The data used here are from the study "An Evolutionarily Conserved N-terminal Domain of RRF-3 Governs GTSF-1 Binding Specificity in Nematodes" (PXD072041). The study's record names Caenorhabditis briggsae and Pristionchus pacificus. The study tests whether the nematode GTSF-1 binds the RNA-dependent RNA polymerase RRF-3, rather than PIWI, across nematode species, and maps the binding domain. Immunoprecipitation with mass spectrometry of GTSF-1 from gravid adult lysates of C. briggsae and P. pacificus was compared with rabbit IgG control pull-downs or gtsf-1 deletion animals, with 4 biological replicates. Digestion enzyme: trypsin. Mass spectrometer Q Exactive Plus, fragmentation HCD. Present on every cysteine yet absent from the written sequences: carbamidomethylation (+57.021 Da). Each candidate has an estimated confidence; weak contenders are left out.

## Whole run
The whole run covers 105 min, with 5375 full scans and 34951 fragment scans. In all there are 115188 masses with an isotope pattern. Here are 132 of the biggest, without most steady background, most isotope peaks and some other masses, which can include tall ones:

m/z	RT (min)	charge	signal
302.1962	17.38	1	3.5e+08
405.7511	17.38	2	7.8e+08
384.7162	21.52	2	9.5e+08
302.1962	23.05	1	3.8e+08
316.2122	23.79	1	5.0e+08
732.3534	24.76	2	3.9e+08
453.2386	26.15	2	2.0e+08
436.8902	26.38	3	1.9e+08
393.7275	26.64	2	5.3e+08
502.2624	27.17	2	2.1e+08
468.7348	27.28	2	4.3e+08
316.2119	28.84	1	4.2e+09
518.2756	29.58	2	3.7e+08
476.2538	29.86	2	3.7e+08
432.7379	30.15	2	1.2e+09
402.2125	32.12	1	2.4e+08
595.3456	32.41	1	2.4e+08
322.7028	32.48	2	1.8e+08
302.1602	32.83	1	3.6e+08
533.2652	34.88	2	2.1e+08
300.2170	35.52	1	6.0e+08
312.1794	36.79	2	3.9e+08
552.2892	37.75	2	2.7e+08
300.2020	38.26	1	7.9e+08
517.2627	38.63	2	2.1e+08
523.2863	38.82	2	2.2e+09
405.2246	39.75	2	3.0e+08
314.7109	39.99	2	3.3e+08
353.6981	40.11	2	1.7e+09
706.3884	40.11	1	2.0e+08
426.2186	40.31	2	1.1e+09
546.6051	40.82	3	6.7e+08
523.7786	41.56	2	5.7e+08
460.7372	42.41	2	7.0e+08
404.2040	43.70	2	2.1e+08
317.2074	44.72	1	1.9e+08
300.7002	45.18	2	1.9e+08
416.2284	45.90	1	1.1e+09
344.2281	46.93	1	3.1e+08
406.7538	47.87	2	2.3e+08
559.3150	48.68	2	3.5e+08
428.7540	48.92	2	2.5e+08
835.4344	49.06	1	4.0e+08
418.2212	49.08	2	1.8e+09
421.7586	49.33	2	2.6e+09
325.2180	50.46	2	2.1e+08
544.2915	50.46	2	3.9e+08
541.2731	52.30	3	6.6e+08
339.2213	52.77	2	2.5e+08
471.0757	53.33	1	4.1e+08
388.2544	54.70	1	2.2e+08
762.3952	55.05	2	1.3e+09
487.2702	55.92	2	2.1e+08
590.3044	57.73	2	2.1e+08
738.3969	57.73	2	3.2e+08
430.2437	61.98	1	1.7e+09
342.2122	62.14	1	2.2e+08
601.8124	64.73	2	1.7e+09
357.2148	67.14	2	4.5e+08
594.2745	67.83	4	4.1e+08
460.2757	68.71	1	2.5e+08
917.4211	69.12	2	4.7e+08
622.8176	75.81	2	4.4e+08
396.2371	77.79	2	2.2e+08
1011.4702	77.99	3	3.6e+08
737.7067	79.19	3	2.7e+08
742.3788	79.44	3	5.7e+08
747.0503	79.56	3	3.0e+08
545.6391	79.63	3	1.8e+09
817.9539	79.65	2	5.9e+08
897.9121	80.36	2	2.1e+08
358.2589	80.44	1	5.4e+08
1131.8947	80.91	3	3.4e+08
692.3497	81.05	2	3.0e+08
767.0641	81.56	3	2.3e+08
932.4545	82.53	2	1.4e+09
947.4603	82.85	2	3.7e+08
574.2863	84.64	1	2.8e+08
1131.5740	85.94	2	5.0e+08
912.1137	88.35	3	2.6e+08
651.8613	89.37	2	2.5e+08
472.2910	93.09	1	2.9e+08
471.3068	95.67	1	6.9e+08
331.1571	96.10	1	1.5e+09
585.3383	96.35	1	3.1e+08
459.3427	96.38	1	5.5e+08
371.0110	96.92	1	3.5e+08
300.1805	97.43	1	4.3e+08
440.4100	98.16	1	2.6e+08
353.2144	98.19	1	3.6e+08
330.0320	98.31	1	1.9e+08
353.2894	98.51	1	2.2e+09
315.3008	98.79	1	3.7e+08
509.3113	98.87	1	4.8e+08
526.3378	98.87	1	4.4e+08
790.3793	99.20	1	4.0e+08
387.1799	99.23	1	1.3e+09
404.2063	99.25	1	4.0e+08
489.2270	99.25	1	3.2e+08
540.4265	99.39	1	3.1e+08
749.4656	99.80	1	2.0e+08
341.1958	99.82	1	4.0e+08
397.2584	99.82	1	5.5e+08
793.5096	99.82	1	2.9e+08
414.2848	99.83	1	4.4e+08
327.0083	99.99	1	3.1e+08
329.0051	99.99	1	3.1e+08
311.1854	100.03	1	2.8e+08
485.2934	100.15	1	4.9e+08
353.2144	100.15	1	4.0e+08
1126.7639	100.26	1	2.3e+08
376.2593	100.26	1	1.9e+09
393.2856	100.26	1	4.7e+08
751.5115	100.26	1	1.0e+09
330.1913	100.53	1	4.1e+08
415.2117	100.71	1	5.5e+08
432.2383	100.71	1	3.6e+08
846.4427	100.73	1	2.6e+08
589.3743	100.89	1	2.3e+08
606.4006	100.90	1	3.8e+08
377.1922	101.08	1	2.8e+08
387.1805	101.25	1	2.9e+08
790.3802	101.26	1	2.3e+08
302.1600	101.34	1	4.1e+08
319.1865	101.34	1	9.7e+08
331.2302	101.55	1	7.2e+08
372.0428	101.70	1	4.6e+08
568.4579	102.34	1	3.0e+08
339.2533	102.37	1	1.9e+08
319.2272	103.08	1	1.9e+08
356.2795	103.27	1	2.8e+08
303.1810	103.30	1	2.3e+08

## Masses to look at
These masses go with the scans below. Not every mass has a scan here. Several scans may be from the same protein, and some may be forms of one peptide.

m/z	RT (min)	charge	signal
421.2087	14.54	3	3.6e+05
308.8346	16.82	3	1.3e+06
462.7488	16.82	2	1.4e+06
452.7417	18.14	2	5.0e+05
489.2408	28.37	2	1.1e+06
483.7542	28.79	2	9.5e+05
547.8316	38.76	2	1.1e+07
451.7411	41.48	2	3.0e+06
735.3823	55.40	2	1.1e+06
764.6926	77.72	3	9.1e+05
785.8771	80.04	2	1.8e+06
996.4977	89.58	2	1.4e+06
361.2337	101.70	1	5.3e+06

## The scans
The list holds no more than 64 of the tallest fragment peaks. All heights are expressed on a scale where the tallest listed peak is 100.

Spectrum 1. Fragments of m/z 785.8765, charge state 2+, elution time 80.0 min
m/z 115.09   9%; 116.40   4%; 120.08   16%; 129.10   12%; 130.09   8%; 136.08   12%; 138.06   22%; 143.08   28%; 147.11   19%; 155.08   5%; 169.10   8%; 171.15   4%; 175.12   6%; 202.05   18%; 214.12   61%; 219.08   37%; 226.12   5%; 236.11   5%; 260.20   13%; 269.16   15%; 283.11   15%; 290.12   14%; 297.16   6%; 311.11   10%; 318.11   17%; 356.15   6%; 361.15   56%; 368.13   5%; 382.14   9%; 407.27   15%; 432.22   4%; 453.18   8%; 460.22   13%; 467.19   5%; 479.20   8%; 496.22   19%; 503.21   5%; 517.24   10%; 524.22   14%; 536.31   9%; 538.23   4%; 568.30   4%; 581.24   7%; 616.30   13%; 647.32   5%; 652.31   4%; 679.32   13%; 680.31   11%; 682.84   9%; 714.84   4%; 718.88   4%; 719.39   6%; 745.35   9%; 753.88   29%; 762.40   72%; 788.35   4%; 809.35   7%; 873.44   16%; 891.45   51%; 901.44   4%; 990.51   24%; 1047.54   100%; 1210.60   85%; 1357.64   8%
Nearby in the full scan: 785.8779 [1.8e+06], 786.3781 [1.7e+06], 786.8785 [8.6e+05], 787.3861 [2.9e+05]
Fragment assignments: 147.11 (y1 +K), 260.20 (y2 +L), 407.27 (y3 +F), 536.31 (y4 +E), 762.40 (y6 +PE), 891.45 (y7 +E), 990.51 (y8 +V), 1047.54 (y9 +G), 1210.60 (y10 +Y), 1357.64 (y11 +M[Oxidation]), 679.32 (y11^2+), 714.84 (y12^2+ +A), 143.08 (b2 +AA), 214.12 (b3 +A), 361.15 (b4 +M[Oxidation]), 524.22 (b5 +Y), 581.24 (b6 +G), 680.31 (b7 +V), 809.35 (b8 +E), 129.10 (y1-H2O), 130.09 (y1-NH3), 873.44 (y7-H2O), 647.32 (y11-CH4SO^2+), 682.84 (y12-CH4SO^2+), 297.16 (b4-CH4SO), 460.22 (b5-CH4SO), 517.24 (b6-CH4SO), 616.30 (b7-CH4SO), 745.35 (b8-CH4SO), 115.09 (a2), 496.22 (a5), 652.31 (a7), 753.88 (precursor-CH4SO^2+), 219.08 (AM[Oxidation] internal), 283.11 (M[Oxidation]Y-CO internal), 290.12 (AAM[Oxidation] internal), 311.11 (M[Oxidation]Y internal), 356.15 (EPE internal), 368.13 (M[Oxidation]YG internal), 382.14 (AM[Oxidation]Y internal), 453.18 (AAM[Oxidation]Y internal), 467.19 (M[Oxidation]YGV internal), 503.21 (PEEF internal), 120.08 (immonium F), 136.08 (immonium Y)
Matches:
1) AAAM[Oxidation]YGVEPEEFLK	firm, 99%

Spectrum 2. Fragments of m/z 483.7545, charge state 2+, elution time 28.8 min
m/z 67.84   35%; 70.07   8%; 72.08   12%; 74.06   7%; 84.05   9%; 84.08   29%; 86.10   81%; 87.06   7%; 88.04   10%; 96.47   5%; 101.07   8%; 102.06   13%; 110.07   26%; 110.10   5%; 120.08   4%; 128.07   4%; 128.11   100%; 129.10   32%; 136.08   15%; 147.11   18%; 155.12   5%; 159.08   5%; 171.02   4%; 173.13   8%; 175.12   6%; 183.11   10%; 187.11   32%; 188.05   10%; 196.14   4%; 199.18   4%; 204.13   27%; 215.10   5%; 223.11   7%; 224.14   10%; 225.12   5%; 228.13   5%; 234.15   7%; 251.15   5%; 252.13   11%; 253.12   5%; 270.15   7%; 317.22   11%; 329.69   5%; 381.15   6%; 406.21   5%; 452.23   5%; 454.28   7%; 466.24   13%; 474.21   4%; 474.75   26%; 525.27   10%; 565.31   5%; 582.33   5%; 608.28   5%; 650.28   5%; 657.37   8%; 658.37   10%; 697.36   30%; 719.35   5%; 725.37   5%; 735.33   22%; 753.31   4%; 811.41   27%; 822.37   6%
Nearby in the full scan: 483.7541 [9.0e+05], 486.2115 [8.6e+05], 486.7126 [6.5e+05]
Fragment assignments: 147.11 (y1 +K), 204.13 (y2 +G), 317.22 (y3 +L), 454.28 (y4 +H), 582.33 (y5 +Q), 697.36 (y6 +D), 811.41 (y7 +N), 406.21 (y7^2+), 270.15 (b2 +[Acetyl]-LN), 650.28 (b5 +DQH), 129.10 (y1-H2O), 187.11 (y2-NH3), 565.31 (y5-NH3), 252.13 (b2-H2O), 253.12 (b2-NH3), 128.11 (a1), 474.75 (precursor-H2O^2+), 251.15 (HL internal), 381.15 (DQH internal), 84.05 (immonium Q-NH3), 84.08 (immonium K-NH3), 86.10 (immonium L/I), 87.06 (immonium N), 88.04 (immonium D), 101.07 (immonium Q), 110.07 (immonium H)
Matches:
1) [Acetyl]-LNDQHLGK	fair, 80%

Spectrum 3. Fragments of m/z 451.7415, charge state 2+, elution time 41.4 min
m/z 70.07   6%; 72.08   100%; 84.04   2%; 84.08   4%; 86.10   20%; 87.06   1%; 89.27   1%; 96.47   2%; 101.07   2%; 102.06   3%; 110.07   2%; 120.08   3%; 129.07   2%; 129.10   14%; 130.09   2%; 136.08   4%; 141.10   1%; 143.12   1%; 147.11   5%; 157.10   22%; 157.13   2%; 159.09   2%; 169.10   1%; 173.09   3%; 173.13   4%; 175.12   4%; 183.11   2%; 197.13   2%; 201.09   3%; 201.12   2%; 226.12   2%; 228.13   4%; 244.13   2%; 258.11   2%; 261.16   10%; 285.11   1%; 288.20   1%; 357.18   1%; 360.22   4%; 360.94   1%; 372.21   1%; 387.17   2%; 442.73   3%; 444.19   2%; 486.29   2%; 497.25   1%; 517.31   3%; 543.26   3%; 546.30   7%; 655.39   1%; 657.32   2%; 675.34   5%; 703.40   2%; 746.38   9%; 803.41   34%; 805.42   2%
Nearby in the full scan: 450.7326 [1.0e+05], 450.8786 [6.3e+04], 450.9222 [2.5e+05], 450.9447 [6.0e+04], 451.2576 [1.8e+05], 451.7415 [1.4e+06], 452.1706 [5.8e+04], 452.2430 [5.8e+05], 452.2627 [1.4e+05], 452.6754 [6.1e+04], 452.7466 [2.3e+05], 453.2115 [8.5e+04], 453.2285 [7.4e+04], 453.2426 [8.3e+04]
Fragment assignments: 147.11 (y1 +K), 261.16 (y2 +N), 360.22 (y3 +V), 546.30 (y4 +W), 675.34 (y5 +E), 746.38 (y6 +A), 803.41 (y7 +G), 157.10 (b2 +VG), 228.13 (b3 +A), 357.18 (b4 +E), 543.26 (b5 +W), 130.09 (y1-NH3), 244.13 (y2-NH3), 129.10 (a2), 101.07 (GA-CO internal), 129.07 (GA internal), 173.09 (AE-CO internal), 201.09 (AE internal), 258.11 (GAE internal), 387.17 (AEW internal), 444.19 (GAEW internal), 72.08 (immonium V), 84.04 (immonium E-H2O), 84.08 (immonium K-NH3), 87.06 (immonium N), 102.06 (immonium E), 159.09 (immonium W)
Matches:
1) VGAEWVNK	firm, 99%

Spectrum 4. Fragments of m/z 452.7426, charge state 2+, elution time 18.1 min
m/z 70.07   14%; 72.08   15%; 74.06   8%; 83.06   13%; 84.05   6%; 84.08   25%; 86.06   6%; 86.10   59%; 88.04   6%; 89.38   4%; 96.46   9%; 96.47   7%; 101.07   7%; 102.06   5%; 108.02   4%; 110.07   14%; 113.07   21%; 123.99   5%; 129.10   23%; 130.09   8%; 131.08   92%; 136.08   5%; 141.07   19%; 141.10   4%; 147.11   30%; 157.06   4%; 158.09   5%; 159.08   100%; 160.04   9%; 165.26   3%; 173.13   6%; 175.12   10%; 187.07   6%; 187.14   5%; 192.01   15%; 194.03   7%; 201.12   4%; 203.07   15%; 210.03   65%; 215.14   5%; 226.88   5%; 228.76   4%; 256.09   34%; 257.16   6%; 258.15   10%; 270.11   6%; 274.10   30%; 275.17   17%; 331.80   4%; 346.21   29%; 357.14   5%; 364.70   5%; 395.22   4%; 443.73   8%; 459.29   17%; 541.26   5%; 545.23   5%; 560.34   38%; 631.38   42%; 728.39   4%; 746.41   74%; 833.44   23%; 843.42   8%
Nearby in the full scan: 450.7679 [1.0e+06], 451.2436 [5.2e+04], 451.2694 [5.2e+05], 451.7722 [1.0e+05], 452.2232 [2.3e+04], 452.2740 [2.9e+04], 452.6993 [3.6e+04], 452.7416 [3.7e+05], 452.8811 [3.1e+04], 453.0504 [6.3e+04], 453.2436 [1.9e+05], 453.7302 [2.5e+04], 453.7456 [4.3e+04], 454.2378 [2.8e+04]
Fragment assignments: 147.11 (y1 +K), 275.17 (y2 +Q), 346.21 (y3 +A), 459.29 (y4 +L), 560.34 (y5 +T), 631.38 (y6 +A), 746.41 (y7 +D), 833.44 (y8 +S), 159.08 (b2 +AS), 274.10 (b3 +D), 129.10 (y1-H2O), 130.09 (y1-NH3), 257.16 (y2-H2O), 258.15 (y2-NH3), 364.70 (y7-H2O^2+), 141.07 (b2-H2O), 256.09 (b3-H2O), 541.26 (b6-H2O), 131.08 (a2), 187.07 (DA internal), 187.14 (TL-CO internal), 203.07 (SD internal), 215.14 (TL internal), 74.06 (immonium T), 84.05 (immonium Q-NH3), 84.08 (immonium K-NH3), 86.10 (immonium L/I), 88.04 (immonium D), 101.07 (immonium Q)
Matches:
1) ASDATLAQK	firm, 99%

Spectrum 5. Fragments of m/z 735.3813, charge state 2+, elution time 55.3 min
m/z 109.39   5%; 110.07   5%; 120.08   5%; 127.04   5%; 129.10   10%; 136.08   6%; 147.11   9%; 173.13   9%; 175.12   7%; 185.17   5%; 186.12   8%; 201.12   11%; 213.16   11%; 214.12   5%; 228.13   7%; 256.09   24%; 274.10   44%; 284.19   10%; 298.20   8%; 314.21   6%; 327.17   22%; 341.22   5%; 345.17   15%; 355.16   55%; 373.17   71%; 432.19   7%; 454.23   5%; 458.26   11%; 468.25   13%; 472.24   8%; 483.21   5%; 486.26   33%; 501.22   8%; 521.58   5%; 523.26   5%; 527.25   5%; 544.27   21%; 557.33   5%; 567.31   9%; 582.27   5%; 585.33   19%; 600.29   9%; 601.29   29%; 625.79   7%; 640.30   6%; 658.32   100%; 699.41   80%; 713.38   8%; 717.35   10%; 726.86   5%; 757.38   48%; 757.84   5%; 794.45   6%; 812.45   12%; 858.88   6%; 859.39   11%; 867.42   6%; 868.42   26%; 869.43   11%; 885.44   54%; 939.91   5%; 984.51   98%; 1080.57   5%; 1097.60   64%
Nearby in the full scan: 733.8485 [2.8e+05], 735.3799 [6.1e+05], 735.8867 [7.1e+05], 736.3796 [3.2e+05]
Fragment assignments: 147.11 (y1 +K), 544.27 (y5), 601.29 (y6 +G), 658.32 (y7 +G), 757.38 (y8 +V), 885.44 (y9 +Q), 984.51 (y10 +V), 1097.60 (y11 +I), 274.10 (b3 +GDT), 373.17 (b4 +V), 486.26 (b5 +I), 585.33 (b6 +V), 713.38 (b7 +Q), 812.45 (b8 +V), 1080.57 (b12), 129.10 (y1-H2O), 527.25 (y5-NH3), 640.30 (y7-H2O), 868.42 (y9-NH3), 256.09 (b3-H2O), 355.16 (b4-H2O), 468.25 (b5-H2O), 567.31 (b6-H2O), 794.45 (b8-H2O), 458.26 (a5), 557.33 (a6), 173.13 (TV-CO internal), 185.17 (VI-CO internal), 201.12 (TV internal), 213.16 (VI internal), 214.12 (VGG internal), 228.13 (VQ internal), 314.21 (TVI internal), 341.22 (IVQ internal)
Matches:
1) GDTVIVQVGGPGNEK	firm, 99%

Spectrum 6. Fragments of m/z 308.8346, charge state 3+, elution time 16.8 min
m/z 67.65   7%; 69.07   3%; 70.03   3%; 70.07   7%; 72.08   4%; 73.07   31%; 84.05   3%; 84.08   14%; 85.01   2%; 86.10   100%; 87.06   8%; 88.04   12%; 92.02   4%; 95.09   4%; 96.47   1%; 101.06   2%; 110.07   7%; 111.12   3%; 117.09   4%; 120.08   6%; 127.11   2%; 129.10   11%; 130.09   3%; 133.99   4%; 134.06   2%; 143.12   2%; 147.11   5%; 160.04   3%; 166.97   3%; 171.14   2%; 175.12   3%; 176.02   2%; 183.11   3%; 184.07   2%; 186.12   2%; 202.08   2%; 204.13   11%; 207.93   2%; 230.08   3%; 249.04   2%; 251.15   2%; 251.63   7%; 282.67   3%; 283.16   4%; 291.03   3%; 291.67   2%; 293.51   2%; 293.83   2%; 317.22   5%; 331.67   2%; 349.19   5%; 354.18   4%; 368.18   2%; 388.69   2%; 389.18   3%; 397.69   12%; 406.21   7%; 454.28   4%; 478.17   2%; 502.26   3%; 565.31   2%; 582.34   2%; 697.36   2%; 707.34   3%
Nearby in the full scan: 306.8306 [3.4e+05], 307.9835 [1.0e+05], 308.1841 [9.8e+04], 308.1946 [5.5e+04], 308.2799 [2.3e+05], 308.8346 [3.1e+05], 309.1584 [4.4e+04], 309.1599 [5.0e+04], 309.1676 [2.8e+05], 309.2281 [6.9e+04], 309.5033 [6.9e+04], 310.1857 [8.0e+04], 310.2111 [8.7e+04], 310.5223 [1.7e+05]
Fragment assignments: 147.11 (y1 +K), 204.13 (y2 +G), 317.22 (y3 +L), 454.28 (y4 +H), 582.34 (y5 +Q), 291.67 (y5^2+), 697.36 (y6 +D), 349.19 (y6^2+), 406.21 (y7^2+ +N), 129.10 (y1-H2O), 130.09 (y1-NH3), 186.12 (y2-H2O), 565.31 (y5-NH3), 283.16 (y5-NH3^2+), 397.69 (y7-NH3^2+), 202.08 (ND-CO internal), 230.08 (ND internal), 251.15 (HL internal), 84.05 (immonium Q-NH3), 84.08 (immonium K-NH3), 86.10 (immonium L/I), 87.06 (immonium N), 88.04 (immonium D), 110.07 (immonium H)
Matches:
1) LNDQHLGK	firm, 99%

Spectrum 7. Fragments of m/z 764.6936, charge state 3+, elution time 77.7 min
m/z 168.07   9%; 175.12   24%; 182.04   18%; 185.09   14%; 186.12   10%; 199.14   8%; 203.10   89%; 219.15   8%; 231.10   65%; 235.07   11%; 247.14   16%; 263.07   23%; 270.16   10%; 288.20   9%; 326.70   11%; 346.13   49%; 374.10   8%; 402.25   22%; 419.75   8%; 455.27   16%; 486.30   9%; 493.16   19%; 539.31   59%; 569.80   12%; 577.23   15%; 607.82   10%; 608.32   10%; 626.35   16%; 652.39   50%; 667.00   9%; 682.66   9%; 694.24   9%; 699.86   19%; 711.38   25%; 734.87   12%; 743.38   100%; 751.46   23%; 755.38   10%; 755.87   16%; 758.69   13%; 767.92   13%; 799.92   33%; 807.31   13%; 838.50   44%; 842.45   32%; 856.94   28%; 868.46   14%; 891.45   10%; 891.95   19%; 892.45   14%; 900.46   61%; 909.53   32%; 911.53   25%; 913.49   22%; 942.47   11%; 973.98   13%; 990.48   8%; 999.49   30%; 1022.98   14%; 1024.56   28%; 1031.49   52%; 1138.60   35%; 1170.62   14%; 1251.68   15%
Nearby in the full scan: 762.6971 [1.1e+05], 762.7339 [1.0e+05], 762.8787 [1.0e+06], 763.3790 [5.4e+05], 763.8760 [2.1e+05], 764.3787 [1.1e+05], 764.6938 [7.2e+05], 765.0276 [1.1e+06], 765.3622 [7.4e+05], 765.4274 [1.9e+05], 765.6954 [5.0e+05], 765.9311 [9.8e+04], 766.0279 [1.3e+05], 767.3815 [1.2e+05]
Fragment assignments: 175.12 (y1 +R), 288.20 (y2 +L), 402.25 (y3 +N), 539.31 (y4 +H), 270.16 (y4^2+), 652.39 (y5 +L), 326.70 (y5^2+), 751.46 (y6 +V), 838.50 (y7 +S), 419.75 (y7^2+), 909.53 (y8 +A), 455.27 (y8^2+), 1024.56 (y9 +D), 1138.60 (y10 +N), 569.80 (y10^2+), 1251.68 (y11 +L), 626.35 (y11^2+), 699.86 (y12^2+ +M[Oxidation]), 743.38 (y13^2+ +S), 799.92 (y14^2+ +L), 856.94 (y15^2+ +N), 900.46 (y16^2+ +S), 973.98 (y17^2+ +M[Oxidation]), 1031.49 (y18^2+ +D), 231.10 (b2 +TE), 346.13 (b3 +D), 493.16 (b4 +M[Oxidation]), 694.24 (b6 +SN), 711.38 (y13-CH4SO^2+), 734.87 (y13-NH3^2+), 767.92 (y14-CH4SO^2+), 868.46 (y16-CH4SO^2+), 891.45 (y16-H2O^2+), 999.49 (y18-CH4SO^2+), 1022.98 (y18-NH3^2+), 203.10 (a2), 758.69 (precursor-H2O^3+), 235.07 (M[Oxidation]S internal), 263.07 (DM[Oxidation] internal), 891.95 (y16-H2O^2+ isotope)
Matches:
1) TEDM[Oxidation]SNLSM[Oxidation]LNDASVLHNLR	firm, 99%

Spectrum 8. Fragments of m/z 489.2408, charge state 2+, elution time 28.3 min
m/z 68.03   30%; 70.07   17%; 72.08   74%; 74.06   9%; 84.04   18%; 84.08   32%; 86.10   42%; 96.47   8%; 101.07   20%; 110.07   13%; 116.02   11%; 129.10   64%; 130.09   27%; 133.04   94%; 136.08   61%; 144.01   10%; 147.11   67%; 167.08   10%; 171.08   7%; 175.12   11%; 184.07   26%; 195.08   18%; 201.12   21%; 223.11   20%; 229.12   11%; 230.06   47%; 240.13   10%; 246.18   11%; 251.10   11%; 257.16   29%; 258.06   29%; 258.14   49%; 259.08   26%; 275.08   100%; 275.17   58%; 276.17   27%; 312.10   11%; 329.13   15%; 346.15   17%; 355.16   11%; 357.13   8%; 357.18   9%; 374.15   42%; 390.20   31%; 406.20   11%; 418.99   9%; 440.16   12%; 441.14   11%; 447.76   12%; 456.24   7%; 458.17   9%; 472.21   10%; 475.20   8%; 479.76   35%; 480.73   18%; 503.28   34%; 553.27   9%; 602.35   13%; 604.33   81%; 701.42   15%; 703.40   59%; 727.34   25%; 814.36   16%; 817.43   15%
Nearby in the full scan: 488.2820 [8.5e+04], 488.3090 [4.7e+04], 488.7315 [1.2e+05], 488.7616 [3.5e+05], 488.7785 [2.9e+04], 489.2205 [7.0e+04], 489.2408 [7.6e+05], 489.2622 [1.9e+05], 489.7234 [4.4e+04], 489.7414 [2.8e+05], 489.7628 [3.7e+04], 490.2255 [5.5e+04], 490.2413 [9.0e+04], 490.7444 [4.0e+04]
Fragment assignments: 147.11 (y1 +K), 275.17 (y2 +Q), 390.20 (y3 +D), 503.28 (y4 +L), 604.33 (y5 +T), 703.40 (y6 +V), 817.43 (y7 +N), 275.08 (b2 +CN), 374.15 (b3 +V), 475.20 (b4 +T), 129.10 (y1-H2O), 130.09 (y1-NH3), 257.16 (y2-H2O), 258.14 (y2-NH3), 258.06 (b2-NH3), 357.13 (b3-NH3), 458.17 (b4-NH3), 133.04 (a1), 346.15 (a3), 480.73 (precursor-NH3^2+), 201.12 (VT internal), 229.12 (LD internal), 357.18 (LDQ internal), 72.08 (immonium V), 74.06 (immonium T), 84.04 (immonium Q-NH3), 84.08 (immonium K-NH3), 86.10 (immonium L/I), 101.07 (immonium Q)
Matches:
1) CNVTLDQK	firm, 99%

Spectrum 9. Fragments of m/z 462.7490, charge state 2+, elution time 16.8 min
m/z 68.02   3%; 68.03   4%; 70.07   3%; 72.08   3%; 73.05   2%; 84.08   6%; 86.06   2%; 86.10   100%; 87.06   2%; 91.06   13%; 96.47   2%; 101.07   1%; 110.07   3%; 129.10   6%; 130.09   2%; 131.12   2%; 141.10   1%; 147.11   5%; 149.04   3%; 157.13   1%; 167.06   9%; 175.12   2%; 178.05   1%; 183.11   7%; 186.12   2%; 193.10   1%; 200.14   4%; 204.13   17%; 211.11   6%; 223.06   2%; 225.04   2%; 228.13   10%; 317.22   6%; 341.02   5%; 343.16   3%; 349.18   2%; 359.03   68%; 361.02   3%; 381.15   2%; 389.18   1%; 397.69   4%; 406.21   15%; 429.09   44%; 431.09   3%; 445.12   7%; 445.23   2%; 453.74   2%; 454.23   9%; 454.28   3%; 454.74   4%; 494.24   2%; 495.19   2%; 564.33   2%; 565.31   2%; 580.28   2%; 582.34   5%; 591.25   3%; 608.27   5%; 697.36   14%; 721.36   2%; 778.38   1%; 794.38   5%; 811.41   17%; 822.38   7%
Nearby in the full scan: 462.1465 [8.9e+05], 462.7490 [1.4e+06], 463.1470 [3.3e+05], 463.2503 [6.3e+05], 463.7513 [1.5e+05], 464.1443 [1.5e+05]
Same neutral mass as scan 6, in a different charge state and at about the same time. Recurring here: scan 6's y1, y2, y3, y5, y6, y6^2+ and y7^2+.
Fragment assignments: 147.11 (y1 +K), 204.13 (y2 +G), 317.22 (y3 +L), 582.34 (y5 +QH), 697.36 (y6 +D), 349.18 (y6^2+), 811.41 (y7 +N), 406.21 (y7^2+), 228.13 (b2 +LN), 343.16 (b3 +D), 608.27 (b5 +QH), 721.36 (b6 +L), 778.38 (b7 +G), 129.10 (y1-H2O), 130.09 (y1-NH3), 186.12 (y2-H2O), 565.31 (y5-NH3), 794.38 (y7-NH3), 397.69 (y7-NH3^2+), 211.11 (b2-NH3), 591.25 (b5-NH3), 200.14 (a2), 580.28 (a5), 453.74 (precursor-H2O^2+), 381.15 (DQH internal), 494.24 (DQHL internal), 495.19 (NDQH internal), 84.08 (immonium K-NH3), 86.10 (immonium L/I), 87.06 (immonium N), 101.07 (immonium Q), 110.07 (immonium H)
Matches:
1) LNDQHLGK	firm, 99%

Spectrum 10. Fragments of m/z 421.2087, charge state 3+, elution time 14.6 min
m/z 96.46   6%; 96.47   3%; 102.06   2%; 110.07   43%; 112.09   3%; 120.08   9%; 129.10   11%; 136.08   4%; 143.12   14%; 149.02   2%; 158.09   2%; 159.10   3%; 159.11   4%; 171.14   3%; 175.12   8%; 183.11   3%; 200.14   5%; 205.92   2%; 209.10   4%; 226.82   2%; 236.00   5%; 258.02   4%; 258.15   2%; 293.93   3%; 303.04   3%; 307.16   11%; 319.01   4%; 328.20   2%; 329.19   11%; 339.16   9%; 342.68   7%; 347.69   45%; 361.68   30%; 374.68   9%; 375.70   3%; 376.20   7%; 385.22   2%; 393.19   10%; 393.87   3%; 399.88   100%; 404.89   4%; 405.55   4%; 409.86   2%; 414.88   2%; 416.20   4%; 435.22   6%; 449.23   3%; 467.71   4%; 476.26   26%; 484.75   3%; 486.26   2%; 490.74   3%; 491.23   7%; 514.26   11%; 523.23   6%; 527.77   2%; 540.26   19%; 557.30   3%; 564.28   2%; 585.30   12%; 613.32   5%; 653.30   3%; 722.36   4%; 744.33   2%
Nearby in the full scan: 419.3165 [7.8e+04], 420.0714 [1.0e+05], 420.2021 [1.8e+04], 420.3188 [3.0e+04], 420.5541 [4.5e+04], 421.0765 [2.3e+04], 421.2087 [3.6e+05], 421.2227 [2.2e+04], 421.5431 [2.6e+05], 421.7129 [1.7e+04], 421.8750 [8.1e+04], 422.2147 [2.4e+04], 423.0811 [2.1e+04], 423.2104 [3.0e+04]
Fragment assignments: 175.12 (y1 +R), 393.19 (y3 +AM[Oxidation]), 540.26 (y4 +F), 339.16 (y5^2+ +H), 374.68 (y6^2+ +A), 385.22 (b4), 514.26 (b5 +E), 585.30 (b6 +A), 722.36 (b7 +H), 361.68 (b7^2+), 435.22 (b8^2+ +F), 158.09 (y1-NH3), 258.15 (y2-CH4SO), 329.19 (y3-CH4SO), 476.26 (y4-CH4SO), 523.23 (y4-NH3), 613.32 (y5-CH4SO), 307.16 (y5-CH4SO^2+), 342.68 (y6-CH4SO^2+), 486.26 (a5), 557.30 (a6), 399.88 (precursor-CH4SO^3+), 328.20 (KQA internal), 102.06 (immonium E), 110.07 (immonium H), 112.09 (immonium R-NH3), 120.08 (immonium F)
Matches:
1) GKQAEAHFAM[Oxidation]R	good, 85%

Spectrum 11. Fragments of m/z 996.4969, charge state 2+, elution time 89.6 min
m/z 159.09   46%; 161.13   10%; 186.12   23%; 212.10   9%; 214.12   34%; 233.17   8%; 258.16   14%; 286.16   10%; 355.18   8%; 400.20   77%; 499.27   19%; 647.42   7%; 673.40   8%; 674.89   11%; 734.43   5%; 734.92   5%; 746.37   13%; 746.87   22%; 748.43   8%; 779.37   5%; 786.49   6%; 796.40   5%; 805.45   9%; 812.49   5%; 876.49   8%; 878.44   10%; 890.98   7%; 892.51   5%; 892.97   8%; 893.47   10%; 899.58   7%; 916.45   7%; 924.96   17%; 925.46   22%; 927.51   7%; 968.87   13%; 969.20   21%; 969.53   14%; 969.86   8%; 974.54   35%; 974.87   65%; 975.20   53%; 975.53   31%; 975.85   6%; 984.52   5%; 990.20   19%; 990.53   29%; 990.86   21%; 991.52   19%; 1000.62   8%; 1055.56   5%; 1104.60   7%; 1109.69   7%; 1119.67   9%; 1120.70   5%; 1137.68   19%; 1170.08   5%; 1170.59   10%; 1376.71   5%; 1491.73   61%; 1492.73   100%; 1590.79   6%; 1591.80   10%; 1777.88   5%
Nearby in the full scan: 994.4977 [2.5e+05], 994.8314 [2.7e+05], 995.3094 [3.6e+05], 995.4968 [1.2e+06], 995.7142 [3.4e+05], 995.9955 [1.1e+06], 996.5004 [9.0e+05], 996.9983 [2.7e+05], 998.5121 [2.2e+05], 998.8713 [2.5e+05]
Fragment assignments: 1491.73 (y13), 746.37 (y13^2+), 1590.79 (y14 +V), 214.12 (b2 +NV), 400.20 (b3 +W), 499.27 (b4 +V), 186.12 (a2), 159.09 (immonium W), 746.87 (y13^2+ isotope), 1492.73 (y13 isotope), 1591.80 (y14 isotope)
Matches:
1) NVWVPDEEEGYLEGLIK selected as M+2	fair, 70%

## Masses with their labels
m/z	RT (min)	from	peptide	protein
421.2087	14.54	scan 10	GKQAEAHFAM[Oxidation]R	Myo-2 (A0A2A6D0B2)
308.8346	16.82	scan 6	LNDQHLGK	Myo-2 (A0A2A6D0B2)
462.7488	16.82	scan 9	LNDQHLGK	Myo-2 (A0A2A6D0B2)
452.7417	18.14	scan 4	ASDATLAQK	Myo-2 (A0A2A6D0B2)
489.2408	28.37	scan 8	CNVTLDQK	Myo-2 (A0A2A6D0B2)
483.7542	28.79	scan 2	[Acetyl]-LNDQHLGK (uncertain)	Myo-2 (A0A2A6D0B2), if the peptide is right
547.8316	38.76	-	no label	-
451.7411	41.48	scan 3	VGAEWVNK	Myo-2 (A0A2A6D0B2)
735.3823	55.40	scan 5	GDTVIVQVGGPGNEK	Myo-2 (A0A2A6D0B2)
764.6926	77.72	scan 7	TEDM[Oxidation]SNLSM[Oxidation]LNDASVLHNLR	Myo-2 (A0A2A6D0B2)
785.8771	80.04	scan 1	AAAM[Oxidation]YGVEPEEFLK	Myo-2 (A0A2A6D0B2)
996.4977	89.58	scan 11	NVWVPDEEEGYLEGLIK selected as M+2 (uncertain)	Myo-2 (A0A2A6D0B2), if the peptide is right
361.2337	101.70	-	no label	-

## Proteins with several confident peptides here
- Scans 1, 3, 4, 5, 6, 7, 8, 9 and 10: 8 peptides of Myo-2 (WBGene00116910, A0A2A6D0B2, Pristionchus pacificus). These scans cover residues 826-840, 858-877, 1156-1169, 1178-1185, 1215-1222, 1316-1332 and 1344-1354 of its 2692 residues. Scans 2 and 11 may belong here too.